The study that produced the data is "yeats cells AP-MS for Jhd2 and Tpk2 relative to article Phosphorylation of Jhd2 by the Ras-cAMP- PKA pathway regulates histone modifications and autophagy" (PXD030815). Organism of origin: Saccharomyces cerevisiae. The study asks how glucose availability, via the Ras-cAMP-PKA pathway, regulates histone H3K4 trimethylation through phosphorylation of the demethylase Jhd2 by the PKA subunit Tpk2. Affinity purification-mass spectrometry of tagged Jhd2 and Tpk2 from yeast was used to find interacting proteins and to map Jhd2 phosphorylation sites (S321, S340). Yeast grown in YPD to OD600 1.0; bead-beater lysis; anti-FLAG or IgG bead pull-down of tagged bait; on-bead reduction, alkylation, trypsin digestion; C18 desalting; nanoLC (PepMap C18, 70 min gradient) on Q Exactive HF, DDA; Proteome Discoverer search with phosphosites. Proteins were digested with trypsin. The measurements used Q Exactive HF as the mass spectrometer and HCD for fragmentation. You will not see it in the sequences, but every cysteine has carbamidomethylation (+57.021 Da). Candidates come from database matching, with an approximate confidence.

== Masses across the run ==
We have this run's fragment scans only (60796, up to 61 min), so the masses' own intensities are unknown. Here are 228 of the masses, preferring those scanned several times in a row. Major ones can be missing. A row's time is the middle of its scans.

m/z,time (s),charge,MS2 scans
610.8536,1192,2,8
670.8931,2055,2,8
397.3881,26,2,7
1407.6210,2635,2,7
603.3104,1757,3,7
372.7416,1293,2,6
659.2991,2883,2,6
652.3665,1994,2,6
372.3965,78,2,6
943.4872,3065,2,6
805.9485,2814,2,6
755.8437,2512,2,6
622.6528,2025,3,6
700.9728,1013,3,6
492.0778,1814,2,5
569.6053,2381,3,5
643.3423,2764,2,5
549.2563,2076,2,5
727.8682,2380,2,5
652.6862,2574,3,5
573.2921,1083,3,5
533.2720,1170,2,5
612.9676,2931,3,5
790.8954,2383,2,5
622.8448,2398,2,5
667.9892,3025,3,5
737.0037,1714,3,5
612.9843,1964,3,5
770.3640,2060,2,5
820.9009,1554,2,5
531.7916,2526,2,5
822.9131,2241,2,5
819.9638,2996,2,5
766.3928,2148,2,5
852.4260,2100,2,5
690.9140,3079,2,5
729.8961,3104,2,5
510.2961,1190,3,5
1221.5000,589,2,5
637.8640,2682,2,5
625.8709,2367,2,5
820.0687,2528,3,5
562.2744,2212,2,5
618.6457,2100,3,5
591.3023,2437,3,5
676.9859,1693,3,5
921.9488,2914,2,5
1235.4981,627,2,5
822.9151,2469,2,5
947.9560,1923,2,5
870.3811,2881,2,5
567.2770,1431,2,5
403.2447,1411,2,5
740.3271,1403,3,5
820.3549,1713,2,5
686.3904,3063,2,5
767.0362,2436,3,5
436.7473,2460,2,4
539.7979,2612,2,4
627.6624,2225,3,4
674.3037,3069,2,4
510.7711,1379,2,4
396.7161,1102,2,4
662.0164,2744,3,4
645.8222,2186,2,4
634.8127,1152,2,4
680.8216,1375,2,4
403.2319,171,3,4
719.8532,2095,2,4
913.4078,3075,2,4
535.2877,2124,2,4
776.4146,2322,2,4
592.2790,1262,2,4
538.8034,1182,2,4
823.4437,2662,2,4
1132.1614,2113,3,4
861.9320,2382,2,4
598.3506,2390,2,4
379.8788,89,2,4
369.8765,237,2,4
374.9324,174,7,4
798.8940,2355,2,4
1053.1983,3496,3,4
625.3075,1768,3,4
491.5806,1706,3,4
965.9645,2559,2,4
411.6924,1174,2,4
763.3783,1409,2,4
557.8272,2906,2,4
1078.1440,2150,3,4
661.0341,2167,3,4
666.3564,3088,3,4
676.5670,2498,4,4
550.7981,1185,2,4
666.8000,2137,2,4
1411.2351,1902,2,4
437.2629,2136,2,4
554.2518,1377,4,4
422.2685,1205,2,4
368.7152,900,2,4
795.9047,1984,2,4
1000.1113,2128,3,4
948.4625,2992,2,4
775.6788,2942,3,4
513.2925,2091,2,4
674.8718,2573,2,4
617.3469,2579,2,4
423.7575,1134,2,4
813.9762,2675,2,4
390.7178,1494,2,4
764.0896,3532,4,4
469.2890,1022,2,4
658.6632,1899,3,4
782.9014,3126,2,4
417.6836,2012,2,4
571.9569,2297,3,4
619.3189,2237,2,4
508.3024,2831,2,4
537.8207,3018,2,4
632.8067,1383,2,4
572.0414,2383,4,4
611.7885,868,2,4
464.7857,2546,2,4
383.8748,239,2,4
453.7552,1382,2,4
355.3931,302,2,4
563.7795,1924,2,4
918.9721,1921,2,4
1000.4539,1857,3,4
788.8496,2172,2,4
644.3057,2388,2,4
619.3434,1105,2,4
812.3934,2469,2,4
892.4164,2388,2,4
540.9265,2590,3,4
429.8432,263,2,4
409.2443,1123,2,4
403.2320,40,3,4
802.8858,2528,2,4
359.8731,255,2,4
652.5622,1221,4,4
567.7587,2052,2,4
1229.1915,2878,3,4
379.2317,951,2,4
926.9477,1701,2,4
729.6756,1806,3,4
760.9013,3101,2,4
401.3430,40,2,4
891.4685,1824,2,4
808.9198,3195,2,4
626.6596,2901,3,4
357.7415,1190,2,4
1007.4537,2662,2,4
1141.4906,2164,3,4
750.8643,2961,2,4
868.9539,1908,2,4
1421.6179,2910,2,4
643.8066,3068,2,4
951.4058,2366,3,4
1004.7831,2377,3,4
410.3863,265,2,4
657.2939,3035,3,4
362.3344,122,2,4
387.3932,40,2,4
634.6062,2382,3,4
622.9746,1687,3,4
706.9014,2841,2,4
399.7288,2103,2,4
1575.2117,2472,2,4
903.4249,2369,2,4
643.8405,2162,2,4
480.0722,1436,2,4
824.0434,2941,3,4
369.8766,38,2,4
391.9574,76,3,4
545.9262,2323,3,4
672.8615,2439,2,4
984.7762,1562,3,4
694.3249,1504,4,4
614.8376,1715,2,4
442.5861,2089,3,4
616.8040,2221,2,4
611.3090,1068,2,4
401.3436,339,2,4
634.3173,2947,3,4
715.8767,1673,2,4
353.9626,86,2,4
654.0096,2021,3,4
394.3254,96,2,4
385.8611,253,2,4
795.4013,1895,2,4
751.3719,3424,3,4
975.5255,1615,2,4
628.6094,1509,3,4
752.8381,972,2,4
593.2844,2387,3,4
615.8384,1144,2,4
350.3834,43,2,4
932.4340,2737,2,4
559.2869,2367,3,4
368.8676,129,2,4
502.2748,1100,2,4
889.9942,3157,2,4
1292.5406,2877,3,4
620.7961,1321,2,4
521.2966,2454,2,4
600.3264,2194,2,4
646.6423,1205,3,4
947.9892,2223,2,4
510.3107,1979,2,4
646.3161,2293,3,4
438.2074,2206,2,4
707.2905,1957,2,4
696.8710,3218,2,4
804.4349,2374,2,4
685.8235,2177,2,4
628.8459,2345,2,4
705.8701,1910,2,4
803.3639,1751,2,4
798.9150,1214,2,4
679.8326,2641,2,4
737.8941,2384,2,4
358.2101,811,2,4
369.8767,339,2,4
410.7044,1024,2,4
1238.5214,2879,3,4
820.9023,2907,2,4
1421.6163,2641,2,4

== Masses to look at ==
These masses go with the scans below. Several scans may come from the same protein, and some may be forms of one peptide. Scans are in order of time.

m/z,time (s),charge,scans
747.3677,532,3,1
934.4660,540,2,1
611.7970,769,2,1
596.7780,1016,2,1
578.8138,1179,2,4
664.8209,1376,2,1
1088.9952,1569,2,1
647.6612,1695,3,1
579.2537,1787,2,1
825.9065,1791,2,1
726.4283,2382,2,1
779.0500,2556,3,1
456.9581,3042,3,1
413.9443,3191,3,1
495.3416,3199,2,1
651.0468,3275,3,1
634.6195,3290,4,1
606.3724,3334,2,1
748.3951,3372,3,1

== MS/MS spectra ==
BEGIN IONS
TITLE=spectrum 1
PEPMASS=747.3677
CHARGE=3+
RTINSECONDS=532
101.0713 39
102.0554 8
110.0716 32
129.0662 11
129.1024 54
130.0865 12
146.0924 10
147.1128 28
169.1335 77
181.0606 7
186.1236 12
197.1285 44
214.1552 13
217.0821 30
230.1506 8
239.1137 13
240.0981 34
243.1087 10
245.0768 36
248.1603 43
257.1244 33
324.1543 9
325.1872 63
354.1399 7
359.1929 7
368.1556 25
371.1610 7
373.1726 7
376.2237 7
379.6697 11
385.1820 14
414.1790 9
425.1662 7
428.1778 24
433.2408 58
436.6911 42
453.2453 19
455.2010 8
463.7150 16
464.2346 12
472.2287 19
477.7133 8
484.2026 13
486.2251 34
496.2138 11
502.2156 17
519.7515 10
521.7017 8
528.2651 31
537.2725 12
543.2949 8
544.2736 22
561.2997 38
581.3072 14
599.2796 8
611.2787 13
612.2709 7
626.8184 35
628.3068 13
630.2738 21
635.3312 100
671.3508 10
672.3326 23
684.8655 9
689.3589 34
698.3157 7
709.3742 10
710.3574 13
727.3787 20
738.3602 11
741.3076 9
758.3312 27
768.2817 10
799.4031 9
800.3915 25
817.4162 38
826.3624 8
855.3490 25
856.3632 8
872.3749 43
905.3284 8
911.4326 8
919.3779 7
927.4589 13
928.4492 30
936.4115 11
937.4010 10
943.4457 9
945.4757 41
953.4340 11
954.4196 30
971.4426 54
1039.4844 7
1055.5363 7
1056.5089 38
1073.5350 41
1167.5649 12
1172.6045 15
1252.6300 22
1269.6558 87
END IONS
Proposed peptide: DEKEQQNVPVQQQQQGQTK, high
From: OTU domain-containing protein 2 (OTU2, P38747)
Fragment assignments:
mz,ion
635.33,y11²⁺
1269.66,y11
169.13,internal VP-CO
325.19,internal PVQ
433.24,y4
129.10,y1-H2O
971.44,b8
197.13,internal VP
872.37,b7
248.16,y2
436.69,b7²⁺
1073.54,y9
945.48,y8
101.07,imm. Q
561.30,y5
1056.51,y9-NH3
817.42,y7
245.08,b2
626.82,y11-NH3²⁺
486.23,b8²⁺
689.36,y6
257.12,internal QQ
528.27,y9-H2O²⁺
928.45,y8-NH3
954.42,b8-NH3
217.08,a2
147.11,y1
758.33,b6
855.35,b7-NH3
800.39,y7-NH3
428.18,b7-NH3²⁺
672.33,y6-NH3
1252.63,y11-NH3
544.27,y5-NH3
630.27,b5
453.25,internal PVQQ
502.22,b4
1172.60,y10
581.31,internal PVQQQ
385.18,internal QQQ
484.20,b4-H2O
927.46,y8-H2O
464.23,y8-H2O²⁺
1167.56,b10
130.09,y1-NH3
537.27,y9²⁺
379.67,b6²⁺
953.43,b8-H2O
671.35,y6-H2O
243.11,internal QN
684.87,y12²⁺
943.45,a8
799.40,y7-H2O
741.31,b6-NH3
477.71,b8-NH3²⁺
230.15,y2-H2O
102.06,imm. E
373.17,b3
376.22,y3
359.19,y3-NH3

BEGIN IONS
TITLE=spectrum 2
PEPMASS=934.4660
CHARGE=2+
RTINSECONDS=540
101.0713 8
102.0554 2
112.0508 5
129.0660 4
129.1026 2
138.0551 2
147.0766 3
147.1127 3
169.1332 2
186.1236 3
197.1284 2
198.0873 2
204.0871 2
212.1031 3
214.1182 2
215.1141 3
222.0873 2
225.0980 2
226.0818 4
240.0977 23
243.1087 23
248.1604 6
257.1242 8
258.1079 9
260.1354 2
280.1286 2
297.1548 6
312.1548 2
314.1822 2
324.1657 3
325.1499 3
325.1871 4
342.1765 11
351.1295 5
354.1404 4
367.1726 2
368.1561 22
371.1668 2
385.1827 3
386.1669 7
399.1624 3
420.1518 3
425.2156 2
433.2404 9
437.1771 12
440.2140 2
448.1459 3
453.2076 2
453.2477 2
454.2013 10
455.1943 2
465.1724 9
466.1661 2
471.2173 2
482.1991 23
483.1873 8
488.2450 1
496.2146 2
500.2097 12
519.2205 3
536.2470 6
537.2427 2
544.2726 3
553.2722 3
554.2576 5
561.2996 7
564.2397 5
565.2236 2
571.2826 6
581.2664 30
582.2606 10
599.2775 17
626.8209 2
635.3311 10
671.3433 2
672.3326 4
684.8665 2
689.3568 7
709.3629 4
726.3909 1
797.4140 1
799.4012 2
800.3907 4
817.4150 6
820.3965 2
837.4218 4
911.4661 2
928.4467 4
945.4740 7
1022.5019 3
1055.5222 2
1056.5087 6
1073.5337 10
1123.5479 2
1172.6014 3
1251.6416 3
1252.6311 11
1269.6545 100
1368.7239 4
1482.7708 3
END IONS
Compared with scan 1, this peptide measures about 372.16 Da lighter. Shared peaks include that scan's y6, y7, y8, y9, y10, y11, y11²⁺ and y12²⁺. Moved by the same mass: scan 1's b5 to 258.11 (b2 here), b6 to 386.17 (b3 here), b7 to 500.21 (b4 here), b8 to 599.28 (b5 here).
Proposed peptide: EQQNVPVQQQQQGQTK, high
From: OTU domain-containing protein 2 (OTU2, P38747)
Fragment assignments:
mz,ion
1269.65,y11
581.27,b5-H2O
482.20,b4-H2O
243.11,internal QN
240.10,b2-H2O
368.16,b3-H2O
599.28,b5
500.21,b4
342.18,internal QNV
1252.63,y11-NH3
1073.53,y9
635.33,y11²⁺
433.24,y4
258.11,b2
483.19,b4-NH3
101.07,imm. Q
257.12,internal QQ
386.17,b3
945.47,y8
689.36,y6
561.30,y5
817.42,y7
1056.51,y9-NH3
248.16,y2
571.28,a5
672.33,y6-NH3
1368.72,y12
325.19,internal PVQ
709.36,internal PVQQQQ
800.39,y7-NH3
928.45,y8-NH3
1172.60,y10
1251.64,y11-H2O
544.27,y5-NH3
215.11,internal QN-CO
147.11,y1
186.12,internal NV-CO
385.18,internal QQQ
1482.77,y13
169.13,internal VP-CO
214.12,internal NV
453.25,internal PVQQ
684.87,y12²⁺
626.82,y11-NH3²⁺
197.13,internal VP
799.40,y7-H2O
1055.52,y9-H2O
129.10,y1-H2O
671.34,y6-H2O
371.17,internal QQN
102.06,a1

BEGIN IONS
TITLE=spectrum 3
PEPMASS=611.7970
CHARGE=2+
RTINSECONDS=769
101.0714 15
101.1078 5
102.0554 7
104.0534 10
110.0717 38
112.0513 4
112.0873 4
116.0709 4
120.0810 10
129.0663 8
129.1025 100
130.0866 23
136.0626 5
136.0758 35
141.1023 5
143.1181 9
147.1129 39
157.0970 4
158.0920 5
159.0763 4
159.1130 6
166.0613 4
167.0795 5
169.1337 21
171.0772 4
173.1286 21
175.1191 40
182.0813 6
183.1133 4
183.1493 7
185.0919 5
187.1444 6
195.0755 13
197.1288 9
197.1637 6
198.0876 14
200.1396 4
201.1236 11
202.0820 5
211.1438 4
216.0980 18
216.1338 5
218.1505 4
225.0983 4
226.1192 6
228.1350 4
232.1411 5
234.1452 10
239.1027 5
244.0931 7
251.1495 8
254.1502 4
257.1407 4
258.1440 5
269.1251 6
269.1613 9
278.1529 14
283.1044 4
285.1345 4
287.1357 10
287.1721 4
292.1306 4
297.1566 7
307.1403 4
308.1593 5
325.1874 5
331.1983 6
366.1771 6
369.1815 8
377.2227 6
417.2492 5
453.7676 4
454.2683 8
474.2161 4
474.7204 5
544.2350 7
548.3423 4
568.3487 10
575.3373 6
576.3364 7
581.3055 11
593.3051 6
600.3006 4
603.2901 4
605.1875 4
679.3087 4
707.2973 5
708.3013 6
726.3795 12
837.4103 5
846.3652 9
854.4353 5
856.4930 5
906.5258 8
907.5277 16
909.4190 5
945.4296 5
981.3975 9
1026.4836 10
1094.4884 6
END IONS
Proposed peptide: KLDQDMDVMK, high
From: OTU domain-containing protein 2 (OTU2, P38747)
Fragment assignments:
mz,ion
129.10,y1-H2O
147.11,y1
130.09,y1-NH3
101.07,imm. Q
278.15,y2
104.05,imm. M
846.37,b7
981.40,y8
1094.49,y9
377.22,y3
366.18,b6²⁺
101.11,a1
945.43,b8
603.29,precursor-NH3²⁺
600.30,b5

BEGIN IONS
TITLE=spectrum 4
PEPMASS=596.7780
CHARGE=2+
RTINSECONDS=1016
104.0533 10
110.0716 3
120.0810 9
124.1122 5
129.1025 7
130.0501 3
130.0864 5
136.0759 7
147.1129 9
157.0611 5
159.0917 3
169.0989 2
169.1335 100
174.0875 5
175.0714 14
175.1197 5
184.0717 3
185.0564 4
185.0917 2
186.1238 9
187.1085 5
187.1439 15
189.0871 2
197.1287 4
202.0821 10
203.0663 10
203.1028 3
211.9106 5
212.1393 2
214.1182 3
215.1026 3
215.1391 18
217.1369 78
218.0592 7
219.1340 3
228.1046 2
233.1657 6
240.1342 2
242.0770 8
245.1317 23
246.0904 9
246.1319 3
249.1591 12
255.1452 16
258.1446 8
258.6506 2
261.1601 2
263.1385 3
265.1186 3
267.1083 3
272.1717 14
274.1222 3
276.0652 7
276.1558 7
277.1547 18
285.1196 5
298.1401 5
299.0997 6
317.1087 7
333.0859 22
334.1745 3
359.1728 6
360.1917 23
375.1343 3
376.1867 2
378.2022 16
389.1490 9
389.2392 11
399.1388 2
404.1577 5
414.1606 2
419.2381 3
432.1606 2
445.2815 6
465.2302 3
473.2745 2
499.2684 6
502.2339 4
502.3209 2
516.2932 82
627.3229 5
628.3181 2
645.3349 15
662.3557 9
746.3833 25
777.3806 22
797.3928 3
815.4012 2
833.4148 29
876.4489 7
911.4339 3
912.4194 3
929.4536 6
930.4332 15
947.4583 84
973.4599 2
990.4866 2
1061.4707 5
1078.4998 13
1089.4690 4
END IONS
Proposed peptide: DSNVDCIIEK, fairly high
From: C-1-tetrahydrofolate synthase, mitochondrial (MIS1, P09440)
Fragment assignments:
mz,ion
777.38,y6
175.07,a2
389.24,y3
203.07,b2
662.36,y5
147.11,y1
258.14,y2-H2O
317.11,b3
276.16,y2
129.10,y1-H2O
876.45,y7
299.10,b3-H2O
130.09,y1-NH3
185.06,b2-H2O
990.49,y8
502.32,y4
973.46,y8-NH3
Probably mixed in: LMNSTEPFPR, charge 2, m/z 596.30; its peaks: y1 175.12, b2 245.13, y2 272.17, b3 359.17, y3 419.24, y4 516.29, y5 645.33, y6 746.38, y7 833.41, y8 947.46, y9 1078.50

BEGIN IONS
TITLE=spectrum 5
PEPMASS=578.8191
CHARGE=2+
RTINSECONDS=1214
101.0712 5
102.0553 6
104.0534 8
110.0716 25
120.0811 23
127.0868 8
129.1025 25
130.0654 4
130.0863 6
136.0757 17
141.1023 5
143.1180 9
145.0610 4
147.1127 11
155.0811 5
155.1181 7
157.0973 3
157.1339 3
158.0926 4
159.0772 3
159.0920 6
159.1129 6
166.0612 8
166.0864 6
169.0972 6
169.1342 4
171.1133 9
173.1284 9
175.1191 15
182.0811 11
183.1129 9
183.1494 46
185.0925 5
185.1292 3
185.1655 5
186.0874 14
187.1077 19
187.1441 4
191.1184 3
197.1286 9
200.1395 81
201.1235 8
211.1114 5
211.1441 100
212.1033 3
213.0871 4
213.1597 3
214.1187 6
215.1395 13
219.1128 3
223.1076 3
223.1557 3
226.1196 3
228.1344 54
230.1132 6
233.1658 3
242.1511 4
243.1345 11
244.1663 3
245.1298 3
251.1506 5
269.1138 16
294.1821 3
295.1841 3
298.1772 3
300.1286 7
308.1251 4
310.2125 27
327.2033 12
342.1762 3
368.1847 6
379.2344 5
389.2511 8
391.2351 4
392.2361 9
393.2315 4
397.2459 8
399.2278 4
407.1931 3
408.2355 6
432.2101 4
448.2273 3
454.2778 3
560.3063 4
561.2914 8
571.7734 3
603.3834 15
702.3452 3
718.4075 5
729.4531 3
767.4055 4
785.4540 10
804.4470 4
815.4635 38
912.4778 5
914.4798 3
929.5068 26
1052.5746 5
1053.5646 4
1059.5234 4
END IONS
Proposed peptide: NINPDTITIR, high
From: C-1-tetrahydrofolate synthase, mitochondrial (MIS1, P09440)
Fragment assignments:
mz,ion
200.14,a2
228.13,b2
815.46,y7
929.51,y8
603.38,y5
175.12,y1
389.25,y3
408.24,y7²⁺
718.41,y6
912.48,y8-NH3
399.23,y7-H2O²⁺
158.09,y1-NH3
342.18,b3

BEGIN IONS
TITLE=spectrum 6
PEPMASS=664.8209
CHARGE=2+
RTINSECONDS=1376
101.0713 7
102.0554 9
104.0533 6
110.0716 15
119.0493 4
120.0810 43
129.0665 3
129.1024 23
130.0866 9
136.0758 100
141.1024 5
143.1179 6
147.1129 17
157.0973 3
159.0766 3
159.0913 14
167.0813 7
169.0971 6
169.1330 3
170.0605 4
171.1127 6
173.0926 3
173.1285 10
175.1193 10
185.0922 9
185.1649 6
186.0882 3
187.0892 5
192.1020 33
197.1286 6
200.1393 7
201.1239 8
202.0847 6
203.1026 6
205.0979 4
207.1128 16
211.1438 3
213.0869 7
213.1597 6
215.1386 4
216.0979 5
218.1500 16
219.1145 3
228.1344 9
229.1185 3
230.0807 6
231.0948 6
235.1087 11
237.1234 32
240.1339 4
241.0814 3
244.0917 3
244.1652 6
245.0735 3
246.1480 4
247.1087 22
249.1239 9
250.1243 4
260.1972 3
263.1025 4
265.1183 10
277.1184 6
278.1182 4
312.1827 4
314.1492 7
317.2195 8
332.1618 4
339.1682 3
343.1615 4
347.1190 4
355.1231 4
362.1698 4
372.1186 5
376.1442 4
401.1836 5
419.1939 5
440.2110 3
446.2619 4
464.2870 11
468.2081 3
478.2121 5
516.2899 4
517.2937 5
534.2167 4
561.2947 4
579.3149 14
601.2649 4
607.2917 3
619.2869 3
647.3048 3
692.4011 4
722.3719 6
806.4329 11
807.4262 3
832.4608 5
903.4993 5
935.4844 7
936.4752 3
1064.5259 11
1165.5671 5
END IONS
Proposed peptide: YTEENIDFVAK, high
From: C-1-tetrahydrofolate synthase, mitochondrial (MIS1, P09440)
Fragment assignments:
mz,ion
136.08,imm. Y
120.08,imm. F
237.12,a2
129.10,y1-H2O
247.11,b2-H2O
147.11,y1
218.15,y2
579.31,y5
1064.53,y9
235.11,internal DF-CO
464.29,y4
265.12,b2
228.13,internal NI
130.09,y1-NH3
102.06,imm. E
201.12,y2-NH3
317.22,y3
935.48,y8
200.14,y2-H2O
171.11,internal VA
143.12,internal VA-CO
216.10,internal EN-CO
1165.57,y10
692.40,y6
343.16,internal NID
263.10,internal DF
362.17,internal DFV
229.12,internal ID
244.09,internal EN

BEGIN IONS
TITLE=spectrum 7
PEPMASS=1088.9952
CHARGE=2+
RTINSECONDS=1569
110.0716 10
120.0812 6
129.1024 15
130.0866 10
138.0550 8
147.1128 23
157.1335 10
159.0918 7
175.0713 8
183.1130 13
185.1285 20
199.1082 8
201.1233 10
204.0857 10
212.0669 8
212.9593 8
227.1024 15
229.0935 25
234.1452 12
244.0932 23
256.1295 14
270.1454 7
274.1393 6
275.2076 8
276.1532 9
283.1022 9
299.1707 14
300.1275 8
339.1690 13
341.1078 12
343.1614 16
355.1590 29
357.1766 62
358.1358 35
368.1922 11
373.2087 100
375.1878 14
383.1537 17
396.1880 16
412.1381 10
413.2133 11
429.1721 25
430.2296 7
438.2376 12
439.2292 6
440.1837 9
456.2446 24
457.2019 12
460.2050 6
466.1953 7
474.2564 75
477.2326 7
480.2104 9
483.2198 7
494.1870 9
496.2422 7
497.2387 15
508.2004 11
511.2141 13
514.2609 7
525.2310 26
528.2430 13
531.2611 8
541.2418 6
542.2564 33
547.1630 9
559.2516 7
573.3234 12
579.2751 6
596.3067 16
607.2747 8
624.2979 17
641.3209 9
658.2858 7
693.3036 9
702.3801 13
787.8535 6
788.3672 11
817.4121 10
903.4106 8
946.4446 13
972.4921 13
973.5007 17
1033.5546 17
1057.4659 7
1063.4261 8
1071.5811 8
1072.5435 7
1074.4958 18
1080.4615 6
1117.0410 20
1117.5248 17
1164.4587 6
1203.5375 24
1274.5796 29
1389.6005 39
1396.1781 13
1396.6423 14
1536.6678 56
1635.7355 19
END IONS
Proposed peptide: IANNEVFDAEQEDEVTPEK, high
From: OTU domain-containing protein 2 (OTU2, P38747)
Fragment assignments:
mz,ion
373.21,y3
474.26,y4
1536.67,y13
1389.60,y12
358.14,internal NNE
542.26,b5
1274.58,y11
525.23,b5-NH3
229.09,internal NN
429.17,internal ANNE
1203.54,y10
456.24,y4-H2O
147.11,y1
244.09,internal NE
185.13,b2
1635.74,y14
1074.50,y9
624.30,b6-NH3
343.16,internal NEV
396.19,b4-NH3
227.10,internal PE
129.10,y1-H2O
299.17,b3
183.11,internal VT-H2O
946.44,y8
457.20,internal NNEV
573.32,y5
413.21,b4
157.13,a2
130.09,y1-NH3
201.12,internal VT
641.32,b6
276.15,y2
300.13,internal ANN
199.11,internal TP
903.41,b8
514.26,a5
1057.47,y9-NH3
120.08,imm. F

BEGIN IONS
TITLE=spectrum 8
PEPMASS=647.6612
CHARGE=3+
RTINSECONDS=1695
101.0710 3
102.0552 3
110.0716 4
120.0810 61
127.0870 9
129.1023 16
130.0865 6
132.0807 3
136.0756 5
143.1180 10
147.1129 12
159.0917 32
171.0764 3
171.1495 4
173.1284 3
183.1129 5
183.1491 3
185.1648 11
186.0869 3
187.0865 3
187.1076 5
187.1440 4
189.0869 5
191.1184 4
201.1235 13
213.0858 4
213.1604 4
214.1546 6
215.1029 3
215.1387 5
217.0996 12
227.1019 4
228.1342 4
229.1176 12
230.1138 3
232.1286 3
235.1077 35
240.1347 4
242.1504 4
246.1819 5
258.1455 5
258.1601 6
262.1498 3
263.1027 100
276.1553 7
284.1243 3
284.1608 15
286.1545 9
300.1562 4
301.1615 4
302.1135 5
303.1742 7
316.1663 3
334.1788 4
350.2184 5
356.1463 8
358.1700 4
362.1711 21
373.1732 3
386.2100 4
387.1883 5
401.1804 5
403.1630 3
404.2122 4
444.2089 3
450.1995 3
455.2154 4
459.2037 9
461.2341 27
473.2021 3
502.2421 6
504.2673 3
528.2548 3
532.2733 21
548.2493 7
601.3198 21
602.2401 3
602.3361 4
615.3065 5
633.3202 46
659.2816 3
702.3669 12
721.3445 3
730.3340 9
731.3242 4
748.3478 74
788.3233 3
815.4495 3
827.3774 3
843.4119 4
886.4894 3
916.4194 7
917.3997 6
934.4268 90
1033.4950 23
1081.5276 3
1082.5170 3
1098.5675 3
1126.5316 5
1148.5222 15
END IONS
Proposed peptide: LDIEKEDPDALTPEEVK, fairly high
From: C-1-tetrahydrofolate synthase, mitochondrial (MIS1, P09440)
Fragment assignments:
mz,ion
601.32,y5
129.10,y1-H2O
201.12,a2
702.37,y6
229.12,b2
147.11,y1
130.09,y1-NH3
1126.53,b10
246.18,y2
301.16,y5²⁺
843.41,b7
815.45,y7
504.27,y4
1098.57,y10
102.06,imm. E
886.49,y8
528.25,b9²⁺

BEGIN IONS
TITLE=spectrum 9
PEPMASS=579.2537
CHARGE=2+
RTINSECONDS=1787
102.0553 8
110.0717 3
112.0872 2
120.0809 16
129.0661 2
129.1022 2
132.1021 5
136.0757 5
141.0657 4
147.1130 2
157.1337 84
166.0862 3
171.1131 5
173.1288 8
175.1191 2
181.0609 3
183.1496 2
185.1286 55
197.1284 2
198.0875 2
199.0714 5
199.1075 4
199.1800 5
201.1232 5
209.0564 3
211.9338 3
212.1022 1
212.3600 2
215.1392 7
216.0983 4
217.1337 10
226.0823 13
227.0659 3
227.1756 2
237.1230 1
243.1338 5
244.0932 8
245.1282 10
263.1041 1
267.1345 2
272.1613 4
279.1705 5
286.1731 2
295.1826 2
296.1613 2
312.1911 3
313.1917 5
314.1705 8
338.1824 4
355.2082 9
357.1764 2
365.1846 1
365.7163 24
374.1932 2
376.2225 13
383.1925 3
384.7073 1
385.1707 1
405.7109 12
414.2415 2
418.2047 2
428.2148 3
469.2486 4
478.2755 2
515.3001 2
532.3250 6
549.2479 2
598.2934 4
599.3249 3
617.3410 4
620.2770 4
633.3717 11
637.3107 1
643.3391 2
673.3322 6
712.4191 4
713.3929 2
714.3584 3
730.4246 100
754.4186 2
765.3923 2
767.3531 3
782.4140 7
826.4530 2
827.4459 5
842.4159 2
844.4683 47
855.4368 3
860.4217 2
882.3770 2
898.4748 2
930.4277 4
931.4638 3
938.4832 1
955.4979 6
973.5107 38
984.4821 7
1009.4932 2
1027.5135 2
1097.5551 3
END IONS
Proposed peptide: AGFDFAMGGER, medium
From: C-1-tetrahydrofolate synthase, mitochondrial (MIS1, P09440), if the peptide is right
Fragment assignments:
mz,ion
120.08,imm. F
102.06,imm. E
620.28,y6
767.35,y7
549.25,y5
882.38,y8
418.20,y4
112.09,imm. R-NH3
175.12,y1
129.07,b2

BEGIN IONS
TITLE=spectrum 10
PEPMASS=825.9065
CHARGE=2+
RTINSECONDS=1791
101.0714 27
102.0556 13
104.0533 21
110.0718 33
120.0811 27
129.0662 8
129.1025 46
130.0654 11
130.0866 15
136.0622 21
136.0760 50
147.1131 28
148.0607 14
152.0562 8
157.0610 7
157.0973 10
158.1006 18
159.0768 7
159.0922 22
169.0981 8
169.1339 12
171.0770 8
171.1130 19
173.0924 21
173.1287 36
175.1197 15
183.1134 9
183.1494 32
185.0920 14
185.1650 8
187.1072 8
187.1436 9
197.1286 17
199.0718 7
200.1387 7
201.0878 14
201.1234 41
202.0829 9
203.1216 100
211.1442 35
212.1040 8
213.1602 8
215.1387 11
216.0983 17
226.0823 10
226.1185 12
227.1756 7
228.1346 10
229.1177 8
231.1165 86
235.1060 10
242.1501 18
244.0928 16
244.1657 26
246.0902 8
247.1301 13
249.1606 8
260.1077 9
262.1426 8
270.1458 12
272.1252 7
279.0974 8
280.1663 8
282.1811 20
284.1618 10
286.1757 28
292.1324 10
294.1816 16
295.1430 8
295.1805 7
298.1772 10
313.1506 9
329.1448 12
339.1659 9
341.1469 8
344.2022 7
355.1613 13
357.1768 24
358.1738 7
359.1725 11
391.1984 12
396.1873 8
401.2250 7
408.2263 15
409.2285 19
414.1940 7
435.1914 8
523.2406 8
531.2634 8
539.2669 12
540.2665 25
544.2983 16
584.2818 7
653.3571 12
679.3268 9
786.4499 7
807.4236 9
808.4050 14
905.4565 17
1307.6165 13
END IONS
Proposed peptide: MVIGADYDNKPVTVE, medium
From: C-1-tetrahydrofolate synthase, mitochondrial (MIS1, P09440), if the peptide is right
Fragment assignments:
mz,ion
203.12,a2
231.12,b2
136.08,imm. Y
357.18,internal IGAD
104.05,imm. M
242.15,internal IGA
244.09,internal GAD
544.30,y5
148.06,y1
1307.62,y12
102.06,imm. E
247.13,y2
298.18,internal PVT
229.12,y2-H2O
280.17,internal PVT-H2O
786.45,y7
344.20,b3
401.23,b4
358.17,internal DNK

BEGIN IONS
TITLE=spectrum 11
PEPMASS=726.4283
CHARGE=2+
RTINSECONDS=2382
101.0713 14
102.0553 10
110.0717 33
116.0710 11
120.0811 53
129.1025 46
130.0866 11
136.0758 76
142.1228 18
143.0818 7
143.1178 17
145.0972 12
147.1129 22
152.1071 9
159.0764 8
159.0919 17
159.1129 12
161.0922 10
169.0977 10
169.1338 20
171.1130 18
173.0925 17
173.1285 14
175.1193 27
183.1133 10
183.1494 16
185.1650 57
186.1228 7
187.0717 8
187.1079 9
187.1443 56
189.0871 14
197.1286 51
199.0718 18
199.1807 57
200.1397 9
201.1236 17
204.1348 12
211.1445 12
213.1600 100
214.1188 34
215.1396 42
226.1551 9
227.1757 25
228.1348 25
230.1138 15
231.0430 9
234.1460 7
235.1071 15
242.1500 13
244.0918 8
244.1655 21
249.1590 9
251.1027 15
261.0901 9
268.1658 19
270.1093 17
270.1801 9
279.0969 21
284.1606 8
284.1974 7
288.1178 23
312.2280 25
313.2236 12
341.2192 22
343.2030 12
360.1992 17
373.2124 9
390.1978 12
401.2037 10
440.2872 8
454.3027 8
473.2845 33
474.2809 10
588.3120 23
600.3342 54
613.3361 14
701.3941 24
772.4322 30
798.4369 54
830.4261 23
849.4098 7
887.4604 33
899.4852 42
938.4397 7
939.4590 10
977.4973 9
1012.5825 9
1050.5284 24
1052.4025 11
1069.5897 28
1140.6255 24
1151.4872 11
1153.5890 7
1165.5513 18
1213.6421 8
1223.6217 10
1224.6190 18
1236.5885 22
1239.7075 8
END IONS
Proposed peptide: VLVAGITPTPLGEGK, high
From: C-1-tetrahydrofolate synthase, mitochondrial (MIS1, P09440)
Fragment assignments:
mz,ion
213.16,b2
185.17,a2
600.33,y6
798.44,y8
129.10,y1-H2O
899.49,y9
1069.59,y11
228.13,internal VAG
312.23,b3
1140.63,y12
341.22,internal LVAG
147.11,y1
268.17,internal PLG
242.15,internal AGI
204.13,y2
390.20,y4
130.09,y1-NH3
102.06,imm. E
187.11,y2-NH3
440.29,b5
1239.71,y13
244.09,internal GEG
186.12,y2-H2O
284.20,internal LVA

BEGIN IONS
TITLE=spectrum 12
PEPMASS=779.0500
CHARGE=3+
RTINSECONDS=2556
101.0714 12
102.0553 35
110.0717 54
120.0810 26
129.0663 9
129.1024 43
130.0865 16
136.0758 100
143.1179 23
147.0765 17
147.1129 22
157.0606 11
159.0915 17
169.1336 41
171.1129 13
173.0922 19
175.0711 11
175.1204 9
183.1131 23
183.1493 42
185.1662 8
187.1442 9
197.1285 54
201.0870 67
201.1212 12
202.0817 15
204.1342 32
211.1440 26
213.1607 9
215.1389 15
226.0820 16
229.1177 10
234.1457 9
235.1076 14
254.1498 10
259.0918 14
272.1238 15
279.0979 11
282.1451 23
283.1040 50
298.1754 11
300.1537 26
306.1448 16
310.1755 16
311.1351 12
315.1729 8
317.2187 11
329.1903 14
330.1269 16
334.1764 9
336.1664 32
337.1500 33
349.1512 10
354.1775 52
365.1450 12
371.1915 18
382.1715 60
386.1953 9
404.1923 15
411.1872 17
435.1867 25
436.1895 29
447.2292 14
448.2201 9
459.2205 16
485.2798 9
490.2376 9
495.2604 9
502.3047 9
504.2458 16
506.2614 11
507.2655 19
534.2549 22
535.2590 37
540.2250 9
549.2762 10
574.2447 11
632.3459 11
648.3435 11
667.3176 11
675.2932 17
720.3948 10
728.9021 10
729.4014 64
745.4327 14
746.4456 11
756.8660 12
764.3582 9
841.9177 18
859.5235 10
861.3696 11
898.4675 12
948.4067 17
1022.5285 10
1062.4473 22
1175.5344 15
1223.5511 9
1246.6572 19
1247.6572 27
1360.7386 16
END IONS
Proposed peptide: [-17.0265]-QVAEELGIHSHELELYGHYK, high
From: C-1-tetrahydrofolate synthase, mitochondrial (MIS1, P09440)
Fragment assignments:
mz,ion
136.08,imm. Y
110.07,imm. H
129.10,y1-H2O
102.06,imm. E
183.11,a2
282.15,b3
147.11,y1
841.92,y14²⁺
411.19,b4
147.08,y2-NH3²⁺
310.18,y2
130.09,y1-NH3
756.87,y12²⁺
101.07,imm. Q
898.47,y15²⁺
667.32,y5
1022.53,y8
254.15,a3
540.23,b5

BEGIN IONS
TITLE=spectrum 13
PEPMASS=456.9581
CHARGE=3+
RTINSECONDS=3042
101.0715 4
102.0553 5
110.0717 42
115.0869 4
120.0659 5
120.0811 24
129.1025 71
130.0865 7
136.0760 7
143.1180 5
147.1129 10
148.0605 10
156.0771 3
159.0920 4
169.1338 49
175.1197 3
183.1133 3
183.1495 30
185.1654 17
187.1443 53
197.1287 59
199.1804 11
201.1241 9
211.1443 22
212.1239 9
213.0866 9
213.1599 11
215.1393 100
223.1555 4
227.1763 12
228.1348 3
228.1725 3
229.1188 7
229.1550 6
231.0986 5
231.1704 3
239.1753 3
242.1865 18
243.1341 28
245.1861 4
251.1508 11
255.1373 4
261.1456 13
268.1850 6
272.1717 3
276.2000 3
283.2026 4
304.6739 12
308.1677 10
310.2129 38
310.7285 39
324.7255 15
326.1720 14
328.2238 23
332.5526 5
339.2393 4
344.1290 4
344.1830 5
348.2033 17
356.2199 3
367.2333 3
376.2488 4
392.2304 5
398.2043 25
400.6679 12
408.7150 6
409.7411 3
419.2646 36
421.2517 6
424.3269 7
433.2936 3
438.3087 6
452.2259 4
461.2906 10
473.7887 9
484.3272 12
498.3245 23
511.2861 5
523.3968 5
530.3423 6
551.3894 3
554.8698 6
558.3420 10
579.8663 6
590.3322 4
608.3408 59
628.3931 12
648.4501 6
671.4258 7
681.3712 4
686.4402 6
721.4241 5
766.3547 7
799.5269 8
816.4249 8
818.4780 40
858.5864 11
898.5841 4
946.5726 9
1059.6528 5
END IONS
Proposed peptide: LPVIKPLPLHLE, high
From: C-1-tetrahydrofolate synthase, mitochondrial (MIS1, P09440)
Fragment assignments:
mz,ion
608.34,y5
110.07,imm. H
818.48,y7
310.21,b3
419.26,y11³⁺
183.15,a2
243.13,y2-H2O
398.20,y3
211.14,b2
348.20,internal PLH
324.73,b6²⁺
261.15,y2
628.39,y11²⁺
304.67,y5²⁺
858.59,b8
461.29,internal LPLH
558.34,internal PLPLH
148.06,y1
946.57,y8
473.79,y8²⁺
671.43,internal PLPLHL
648.45,b6
438.31,internal PVIK
579.87,y10²⁺
554.87,b10²⁺
102.06,imm. E
1059.65,y9
511.29,y4
523.40,a5
721.42,y6
590.33,y5-H2O
339.24,internal IKP
551.39,b5
409.74,y7²⁺
276.20,b5²⁺

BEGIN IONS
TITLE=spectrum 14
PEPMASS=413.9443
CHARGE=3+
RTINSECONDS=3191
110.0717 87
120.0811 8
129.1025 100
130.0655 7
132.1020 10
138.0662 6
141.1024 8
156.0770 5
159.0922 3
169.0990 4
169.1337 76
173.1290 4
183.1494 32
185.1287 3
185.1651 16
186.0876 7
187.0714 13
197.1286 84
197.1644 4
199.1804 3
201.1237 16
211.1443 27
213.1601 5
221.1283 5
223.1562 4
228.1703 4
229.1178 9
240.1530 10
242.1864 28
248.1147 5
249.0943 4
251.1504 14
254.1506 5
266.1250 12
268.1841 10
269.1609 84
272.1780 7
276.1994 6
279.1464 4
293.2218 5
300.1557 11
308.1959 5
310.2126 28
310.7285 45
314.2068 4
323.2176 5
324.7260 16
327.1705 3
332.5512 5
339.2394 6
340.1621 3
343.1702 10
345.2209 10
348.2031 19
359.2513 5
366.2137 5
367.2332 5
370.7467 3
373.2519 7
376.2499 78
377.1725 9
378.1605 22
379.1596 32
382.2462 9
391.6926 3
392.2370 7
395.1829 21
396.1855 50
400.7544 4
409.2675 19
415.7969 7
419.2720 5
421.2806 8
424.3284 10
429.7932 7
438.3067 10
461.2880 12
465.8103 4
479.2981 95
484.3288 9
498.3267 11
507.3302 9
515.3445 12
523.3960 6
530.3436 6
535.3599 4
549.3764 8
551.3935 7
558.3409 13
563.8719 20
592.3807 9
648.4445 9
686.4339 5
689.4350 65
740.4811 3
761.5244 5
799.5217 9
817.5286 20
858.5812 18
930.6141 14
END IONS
Compared with scan 13, this peptide measures about 129.04 Da lighter. Shared peaks include scan 13's b2, b3, b5, b5²⁺, b6, b6²⁺ and b8. Shifted by that mass, divided by the ion's charge: scan 13's y2 to 132.10 (y1 here), y3 to 269.16 (y2 here), y4 to 382.25 (y3 here), y5 to 479.30 (y4 here), y5²⁺ to 240.15 (y4²⁺ here).
Proposed peptide: LPVIKPLPLHL, high
From: C-1-tetrahydrofolate synthase, mitochondrial (MIS1, P09440)
Fragment assignments:
mz,ion
479.30,y4
110.07,imm. H
269.16,y2
376.25,y10³⁺
689.44,y6
183.15,a2
310.21,b3
211.14,b2
817.53,y7
563.87,y10²⁺
348.20,internal PLH
409.27,y7²⁺
858.58,b8
324.73,b6²⁺
251.15,y2-H2O
930.61,y8
558.34,internal PLPLH
461.29,y4-H2O
515.34,y9²⁺
438.31,internal PVIK
240.15,y4²⁺
132.10,y1
345.22,y6²⁺
648.44,b6
592.38,y5
382.25,y3
421.28,b8-NH3²⁺
551.39,b5
429.79,b8²⁺
339.24,internal IKP
276.20,b5²⁺
523.40,a5
761.52,b7
308.20,internal PLP
465.81,y8²⁺
535.36,internal PVIKP
400.75,y7-NH3²⁺

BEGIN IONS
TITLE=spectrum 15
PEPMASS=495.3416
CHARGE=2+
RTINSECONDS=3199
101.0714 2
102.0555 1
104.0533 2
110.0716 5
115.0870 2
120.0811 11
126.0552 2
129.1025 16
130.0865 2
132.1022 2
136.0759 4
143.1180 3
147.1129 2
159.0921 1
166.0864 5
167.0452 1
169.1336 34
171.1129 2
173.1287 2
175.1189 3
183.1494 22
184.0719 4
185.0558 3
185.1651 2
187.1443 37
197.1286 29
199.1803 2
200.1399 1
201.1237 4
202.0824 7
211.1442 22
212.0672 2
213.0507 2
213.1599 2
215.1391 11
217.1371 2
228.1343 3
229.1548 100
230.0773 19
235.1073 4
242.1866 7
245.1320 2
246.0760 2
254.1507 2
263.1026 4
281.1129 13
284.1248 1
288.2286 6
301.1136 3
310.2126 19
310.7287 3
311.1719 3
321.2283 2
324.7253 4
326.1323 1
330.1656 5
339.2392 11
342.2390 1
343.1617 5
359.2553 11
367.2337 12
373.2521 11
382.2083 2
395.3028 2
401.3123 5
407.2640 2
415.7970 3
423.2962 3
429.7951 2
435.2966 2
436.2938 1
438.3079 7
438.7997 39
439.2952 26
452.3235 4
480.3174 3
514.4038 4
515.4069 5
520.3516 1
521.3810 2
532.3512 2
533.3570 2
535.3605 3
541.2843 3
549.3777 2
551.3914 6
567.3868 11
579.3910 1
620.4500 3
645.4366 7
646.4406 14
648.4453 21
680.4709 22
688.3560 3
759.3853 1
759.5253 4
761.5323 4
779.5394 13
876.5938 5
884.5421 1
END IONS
Compared with scan 14, the neutral mass is about 250.14 Da lighter. Shared peaks include that scan's b2, b3, b5, b6, b6²⁺, b7, b8²⁺ and y1. Shifted by that mass: scan 14's y4 to 229.15 (y2 here), y5 to 342.24 (y3 here), y6 to 439.30 (y4 here), y7 to 567.39 (y5 here), y8 to 680.47 (y6 here).
Proposed peptide: LPVIKPLPL, high
From: C-1-tetrahydrofolate synthase, mitochondrial (MIS1, P09440)
Fragment assignments:
mz,ion
229.15,y2
438.80,y8²⁺
169.13,internal PV-CO
197.13,internal PV
439.30,y4
680.47,y6
211.14,b2
183.15,a2
648.45,b6
310.21,b3
779.54,y7
339.24,internal IKP
567.39,y5
242.19,internal IK
438.31,internal PVIK
551.39,b5
876.59,y8
761.53,b7
452.32,internal IKPL
324.73,b6²⁺
535.36,internal PVIKP
620.45,a6
423.30,b4
185.17,internal VI-CO
429.80,b8²⁺
395.30,a4
132.10,y1
213.16,internal VI
342.24,y3
436.29,internal KPLP

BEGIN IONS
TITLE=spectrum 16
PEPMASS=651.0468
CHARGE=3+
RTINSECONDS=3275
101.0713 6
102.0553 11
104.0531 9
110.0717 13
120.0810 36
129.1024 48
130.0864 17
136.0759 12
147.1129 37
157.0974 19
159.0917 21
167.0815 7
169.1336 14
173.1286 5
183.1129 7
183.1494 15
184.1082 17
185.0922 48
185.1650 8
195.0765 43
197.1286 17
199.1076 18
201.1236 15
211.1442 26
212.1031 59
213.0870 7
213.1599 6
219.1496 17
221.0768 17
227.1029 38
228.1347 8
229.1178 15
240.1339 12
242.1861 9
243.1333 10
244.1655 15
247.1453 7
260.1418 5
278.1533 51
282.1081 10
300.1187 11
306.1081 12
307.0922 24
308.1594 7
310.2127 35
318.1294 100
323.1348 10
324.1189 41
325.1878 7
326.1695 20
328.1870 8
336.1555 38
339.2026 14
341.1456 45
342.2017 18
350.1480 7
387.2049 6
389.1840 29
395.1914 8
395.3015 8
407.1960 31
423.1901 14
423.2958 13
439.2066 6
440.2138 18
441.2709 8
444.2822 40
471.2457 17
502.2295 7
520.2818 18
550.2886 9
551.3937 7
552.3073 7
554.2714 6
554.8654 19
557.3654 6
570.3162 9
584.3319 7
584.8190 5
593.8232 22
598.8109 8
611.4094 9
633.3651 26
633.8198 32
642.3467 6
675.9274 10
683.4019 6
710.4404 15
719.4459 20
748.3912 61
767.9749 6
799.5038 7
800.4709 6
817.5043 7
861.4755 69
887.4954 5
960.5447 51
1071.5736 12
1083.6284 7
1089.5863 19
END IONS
Compared with scan 13, the neutral mass is about 582.27 Da heavier. Recurring here: that scan's b2, b3, b5 and b10²⁺.
Proposed peptide: LPVIKPLPLHLESPVPSD, high
From: C-1-tetrahydrofolate synthase, mitochondrial (MIS1, P09440)
Fragment assignments:
mz,ion
318.13,y3
310.21,b3
211.14,b2
719.45,b13²⁺
554.87,b10²⁺
221.08,y2
710.44,b13-H2O²⁺
183.15,a2
110.07,imm. H
423.30,b4
102.06,imm. E
300.12,y3-H2O
675.93,b12²⁺
611.41,b11²⁺
395.30,a4
551.39,b5
817.50,b15²⁺
767.97,b14²⁺

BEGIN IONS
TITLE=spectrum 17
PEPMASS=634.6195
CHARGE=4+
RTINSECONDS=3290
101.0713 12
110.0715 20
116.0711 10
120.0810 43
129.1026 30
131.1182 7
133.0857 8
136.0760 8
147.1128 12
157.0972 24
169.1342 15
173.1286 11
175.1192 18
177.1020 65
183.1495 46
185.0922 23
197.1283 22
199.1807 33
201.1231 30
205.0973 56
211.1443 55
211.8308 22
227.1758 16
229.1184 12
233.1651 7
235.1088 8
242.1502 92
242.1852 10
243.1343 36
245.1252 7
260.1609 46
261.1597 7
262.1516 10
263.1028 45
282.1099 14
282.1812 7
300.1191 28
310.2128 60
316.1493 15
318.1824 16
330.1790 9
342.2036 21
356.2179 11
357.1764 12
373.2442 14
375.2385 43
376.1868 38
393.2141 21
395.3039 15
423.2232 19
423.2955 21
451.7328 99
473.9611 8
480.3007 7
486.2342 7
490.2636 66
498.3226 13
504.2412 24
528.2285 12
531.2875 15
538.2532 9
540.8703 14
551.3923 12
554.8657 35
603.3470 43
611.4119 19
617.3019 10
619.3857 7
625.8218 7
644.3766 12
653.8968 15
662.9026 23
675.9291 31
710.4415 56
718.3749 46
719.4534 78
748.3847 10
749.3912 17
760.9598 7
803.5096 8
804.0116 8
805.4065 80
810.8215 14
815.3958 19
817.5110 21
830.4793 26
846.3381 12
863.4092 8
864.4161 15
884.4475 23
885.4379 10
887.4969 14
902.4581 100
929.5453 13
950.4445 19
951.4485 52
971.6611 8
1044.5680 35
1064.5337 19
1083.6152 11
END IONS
Relative to scan 16, the neutral mass is about 584.33 Da heavier. Shared peaks include scan 16's b2, b3, b4, b5, b10²⁺, b11²⁺, b12²⁺ and b15²⁺. Shifted by that mass: that scan's y2 to 805.41 (y7 here), y3 to 902.46 (y8 here).
Proposed peptide: LPVIKPLPLHLESPVPSDIDISR, high
From: C-1-tetrahydrofolate synthase, mitochondrial (MIS1, P09440)
Fragment assignments:
mz,ion
902.46,y8
451.73,y8²⁺
805.41,y7
490.26,y4
310.21,b3
710.44,b13-H2O²⁺
211.14,b2
183.15,a2
718.37,y6
375.24,y3
603.35,y5
243.13,internal LE
554.87,b10²⁺
675.93,b12²⁺
201.12,internal IS
300.12,internal PSD
157.10,internal SP-CO
185.09,internal SP
884.45,y8-H2O
197.13,internal PV
342.20,internal IDI
817.51,b15²⁺
423.30,b4
110.07,imm. H
611.41,b11²⁺
175.12,y1
395.30,a4
316.15,internal SDI
169.13,internal PV-CO
282.11,internal PSD-H2O
551.39,b5
528.23,internal PSDID
229.12,internal DI
173.13,internal IS-CO
262.15,y2
885.44,y8-NH3
242.19,internal IK
971.66,b9
245.13,y2-NH3

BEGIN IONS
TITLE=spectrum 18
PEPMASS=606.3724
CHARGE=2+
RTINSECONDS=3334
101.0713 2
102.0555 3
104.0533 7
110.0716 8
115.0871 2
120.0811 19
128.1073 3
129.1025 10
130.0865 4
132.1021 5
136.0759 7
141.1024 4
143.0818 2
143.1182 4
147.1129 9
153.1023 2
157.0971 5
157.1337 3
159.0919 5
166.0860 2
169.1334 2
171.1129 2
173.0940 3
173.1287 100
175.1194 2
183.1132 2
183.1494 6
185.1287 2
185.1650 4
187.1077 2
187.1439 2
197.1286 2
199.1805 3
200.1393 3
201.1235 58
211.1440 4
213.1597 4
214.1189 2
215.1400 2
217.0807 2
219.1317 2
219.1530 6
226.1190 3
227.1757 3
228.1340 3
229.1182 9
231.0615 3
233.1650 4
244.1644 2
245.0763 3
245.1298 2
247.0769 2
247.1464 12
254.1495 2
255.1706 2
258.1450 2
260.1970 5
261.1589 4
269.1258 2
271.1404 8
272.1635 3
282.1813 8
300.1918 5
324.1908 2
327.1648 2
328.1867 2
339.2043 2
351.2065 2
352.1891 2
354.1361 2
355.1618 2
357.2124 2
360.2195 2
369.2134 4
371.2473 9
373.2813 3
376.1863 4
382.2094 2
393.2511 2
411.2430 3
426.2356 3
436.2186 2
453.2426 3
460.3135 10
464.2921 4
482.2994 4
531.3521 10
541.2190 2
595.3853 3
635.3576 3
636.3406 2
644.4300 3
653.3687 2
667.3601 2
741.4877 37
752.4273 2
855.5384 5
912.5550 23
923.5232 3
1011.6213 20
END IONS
Proposed peptide: SIVGNPIASLLK, high
From: C-1-tetrahydrofolate synthase, mitochondrial (MIS1, P09440)
Fragment assignments:
mz,ion
173.13,a2
201.12,b2
741.49,y7
912.56,y9
1011.62,y10
129.10,y1-H2O
531.35,y5
460.31,y4
147.11,y1
371.25,y7²⁺
271.14,internal VGN
282.18,b3-H2O
183.15,internal PI-CO
157.10,internal VG
855.54,y8
260.20,y2
300.19,b3
185.17,internal IV-CO
211.14,internal PI
130.09,y1-NH3
482.30,internal PIASL
213.16,internal IV
369.21,internal PIAS
199.18,internal LL-CO
373.28,y3
644.43,y6
227.18,internal LL
595.39,internal PIASLL
157.13,internal IA-CO
453.24,b5-H2O
185.13,internal IA
752.43,b8
269.13,internal GNP
339.20,b4-H2O
382.21,internal GNPI
357.21,b4
183.11,b2-H2O

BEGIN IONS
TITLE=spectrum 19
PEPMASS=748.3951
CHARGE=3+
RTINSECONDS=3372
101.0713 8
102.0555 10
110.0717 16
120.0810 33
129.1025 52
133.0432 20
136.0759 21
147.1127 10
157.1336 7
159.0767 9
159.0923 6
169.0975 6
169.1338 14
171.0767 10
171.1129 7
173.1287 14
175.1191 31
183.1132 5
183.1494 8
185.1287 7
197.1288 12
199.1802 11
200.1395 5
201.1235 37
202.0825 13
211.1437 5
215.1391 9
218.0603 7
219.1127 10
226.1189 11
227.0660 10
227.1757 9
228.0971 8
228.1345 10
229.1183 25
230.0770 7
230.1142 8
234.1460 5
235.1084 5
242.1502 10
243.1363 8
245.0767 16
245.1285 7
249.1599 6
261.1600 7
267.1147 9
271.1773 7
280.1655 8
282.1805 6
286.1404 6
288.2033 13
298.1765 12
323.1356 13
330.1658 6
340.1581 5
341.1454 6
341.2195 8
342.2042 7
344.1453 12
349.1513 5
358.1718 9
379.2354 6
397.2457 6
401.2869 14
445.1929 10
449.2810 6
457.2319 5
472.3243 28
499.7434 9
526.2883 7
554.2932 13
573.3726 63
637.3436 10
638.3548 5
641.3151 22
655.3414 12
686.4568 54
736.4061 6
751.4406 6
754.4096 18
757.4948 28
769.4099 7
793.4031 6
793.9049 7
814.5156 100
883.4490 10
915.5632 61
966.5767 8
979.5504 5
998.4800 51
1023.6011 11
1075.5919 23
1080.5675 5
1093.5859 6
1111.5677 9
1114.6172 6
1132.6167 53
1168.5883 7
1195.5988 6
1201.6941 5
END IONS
Proposed peptide: DNKPVTVEDIGCTGALTALLR, high
From: C-1-tetrahydrofolate synthase, mitochondrial (MIS1, P09440)
Fragment assignments:
mz,ion
814.52,y8
573.37,y5
915.56,y9
686.46,y6
1132.62,y11
998.48,b9
201.12,internal VT
175.12,y1
472.32,y4
757.49,y7
229.12,internal VE
1075.59,y10
641.32,internal PVTVED
133.04,imm. C(cam)
754.41,b7
245.08,internal ED
173.13,internal VT-CO
401.29,y3
169.13,internal PV-CO
202.08,a2
554.29,b5
288.20,y2
655.34,b6
298.18,internal PVT
344.15,internal VED
197.13,internal PV
199.18,internal LL-CO
242.15,internal GAL
102.06,imm. E
227.07,internal ED-H2O
883.45,b8
171.08,b3-NH3²⁺
219.11,b4-H2O²⁺
445.19,internal TVED
358.17,b3
159.08,internal TG
1111.57,b10
499.74,b9²⁺
227.18,internal LL
215.14,internal LT
280.17,internal PVT-H2O
230.11,internal TGA
230.08,b2
218.06,internal GC
171.11,internal IG
1168.59,b11
271.18,y2-NH3
157.13,internal AL-CO
526.29,internal PVTVE
185.13,internal AL
449.28,y9-H2O²⁺
286.14,internal DIG
736.41,b7-H2O
341.15,b3-NH3
397.25,internal PVTV
330.17,internal TVE
340.16,b3-H2O
457.23,internal VEDI
183.11,internal VT-H2O

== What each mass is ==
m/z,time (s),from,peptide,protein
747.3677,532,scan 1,DEKEQQNVPVQQQQQGQTK,OTU2
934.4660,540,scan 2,EQQNVPVQQQQQGQTK,OTU2
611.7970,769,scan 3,KLDQDMDVMK,OTU2
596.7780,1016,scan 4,DSNVDCIIEK,MIS1
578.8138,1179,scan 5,NINPDTITIR,MIS1
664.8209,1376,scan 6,YTEENIDFVAK,MIS1
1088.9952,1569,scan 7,IANNEVFDAEQEDEVTPEK,OTU2
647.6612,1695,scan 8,LDIEKEDPDALTPEEVK,MIS1
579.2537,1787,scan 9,AGFDFAMGGER (uncertain),"MIS1, if the peptide is right"
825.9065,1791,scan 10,MVIGADYDNKPVTVE (uncertain),"MIS1, if the peptide is right"
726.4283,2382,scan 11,VLVAGITPTPLGEGK,MIS1
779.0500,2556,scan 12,[-17.0265]-QVAEELGIHSHELELYGHYK,MIS1
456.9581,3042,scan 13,LPVIKPLPLHLE,MIS1
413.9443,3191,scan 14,LPVIKPLPLHL,MIS1
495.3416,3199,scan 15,LPVIKPLPL,MIS1
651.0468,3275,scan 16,LPVIKPLPLHLESPVPSD,MIS1
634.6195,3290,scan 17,LPVIKPLPLHLESPVPSDIDISR,MIS1
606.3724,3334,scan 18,SIVGNPIASLLK,MIS1
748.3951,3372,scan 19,DNKPVTVEDIGCTGALTALLR,MIS1

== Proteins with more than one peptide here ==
- Scans 1, 2, 3 and 7: 4 peptides of OTU domain-containing protein 2 (OTU2, P38747). These scans cover residues 70-88, 98-116 and 195-204 of its 307 residues.
- Scans 4, 5, 6, 8, 11, 12, 13, 14, 15, 16, 17, 18 and 19: 13 peptides of C-1-tetrahydrofolate synthase, mitochondrial (MIS1, P09440). These scans cover residues 93-102, 204-215, 330-352, 361-380, 400-414, 529-545, 551-560, 625-645 and 764-774 of its 975 residues. Scans 9 and 10 may belong here too.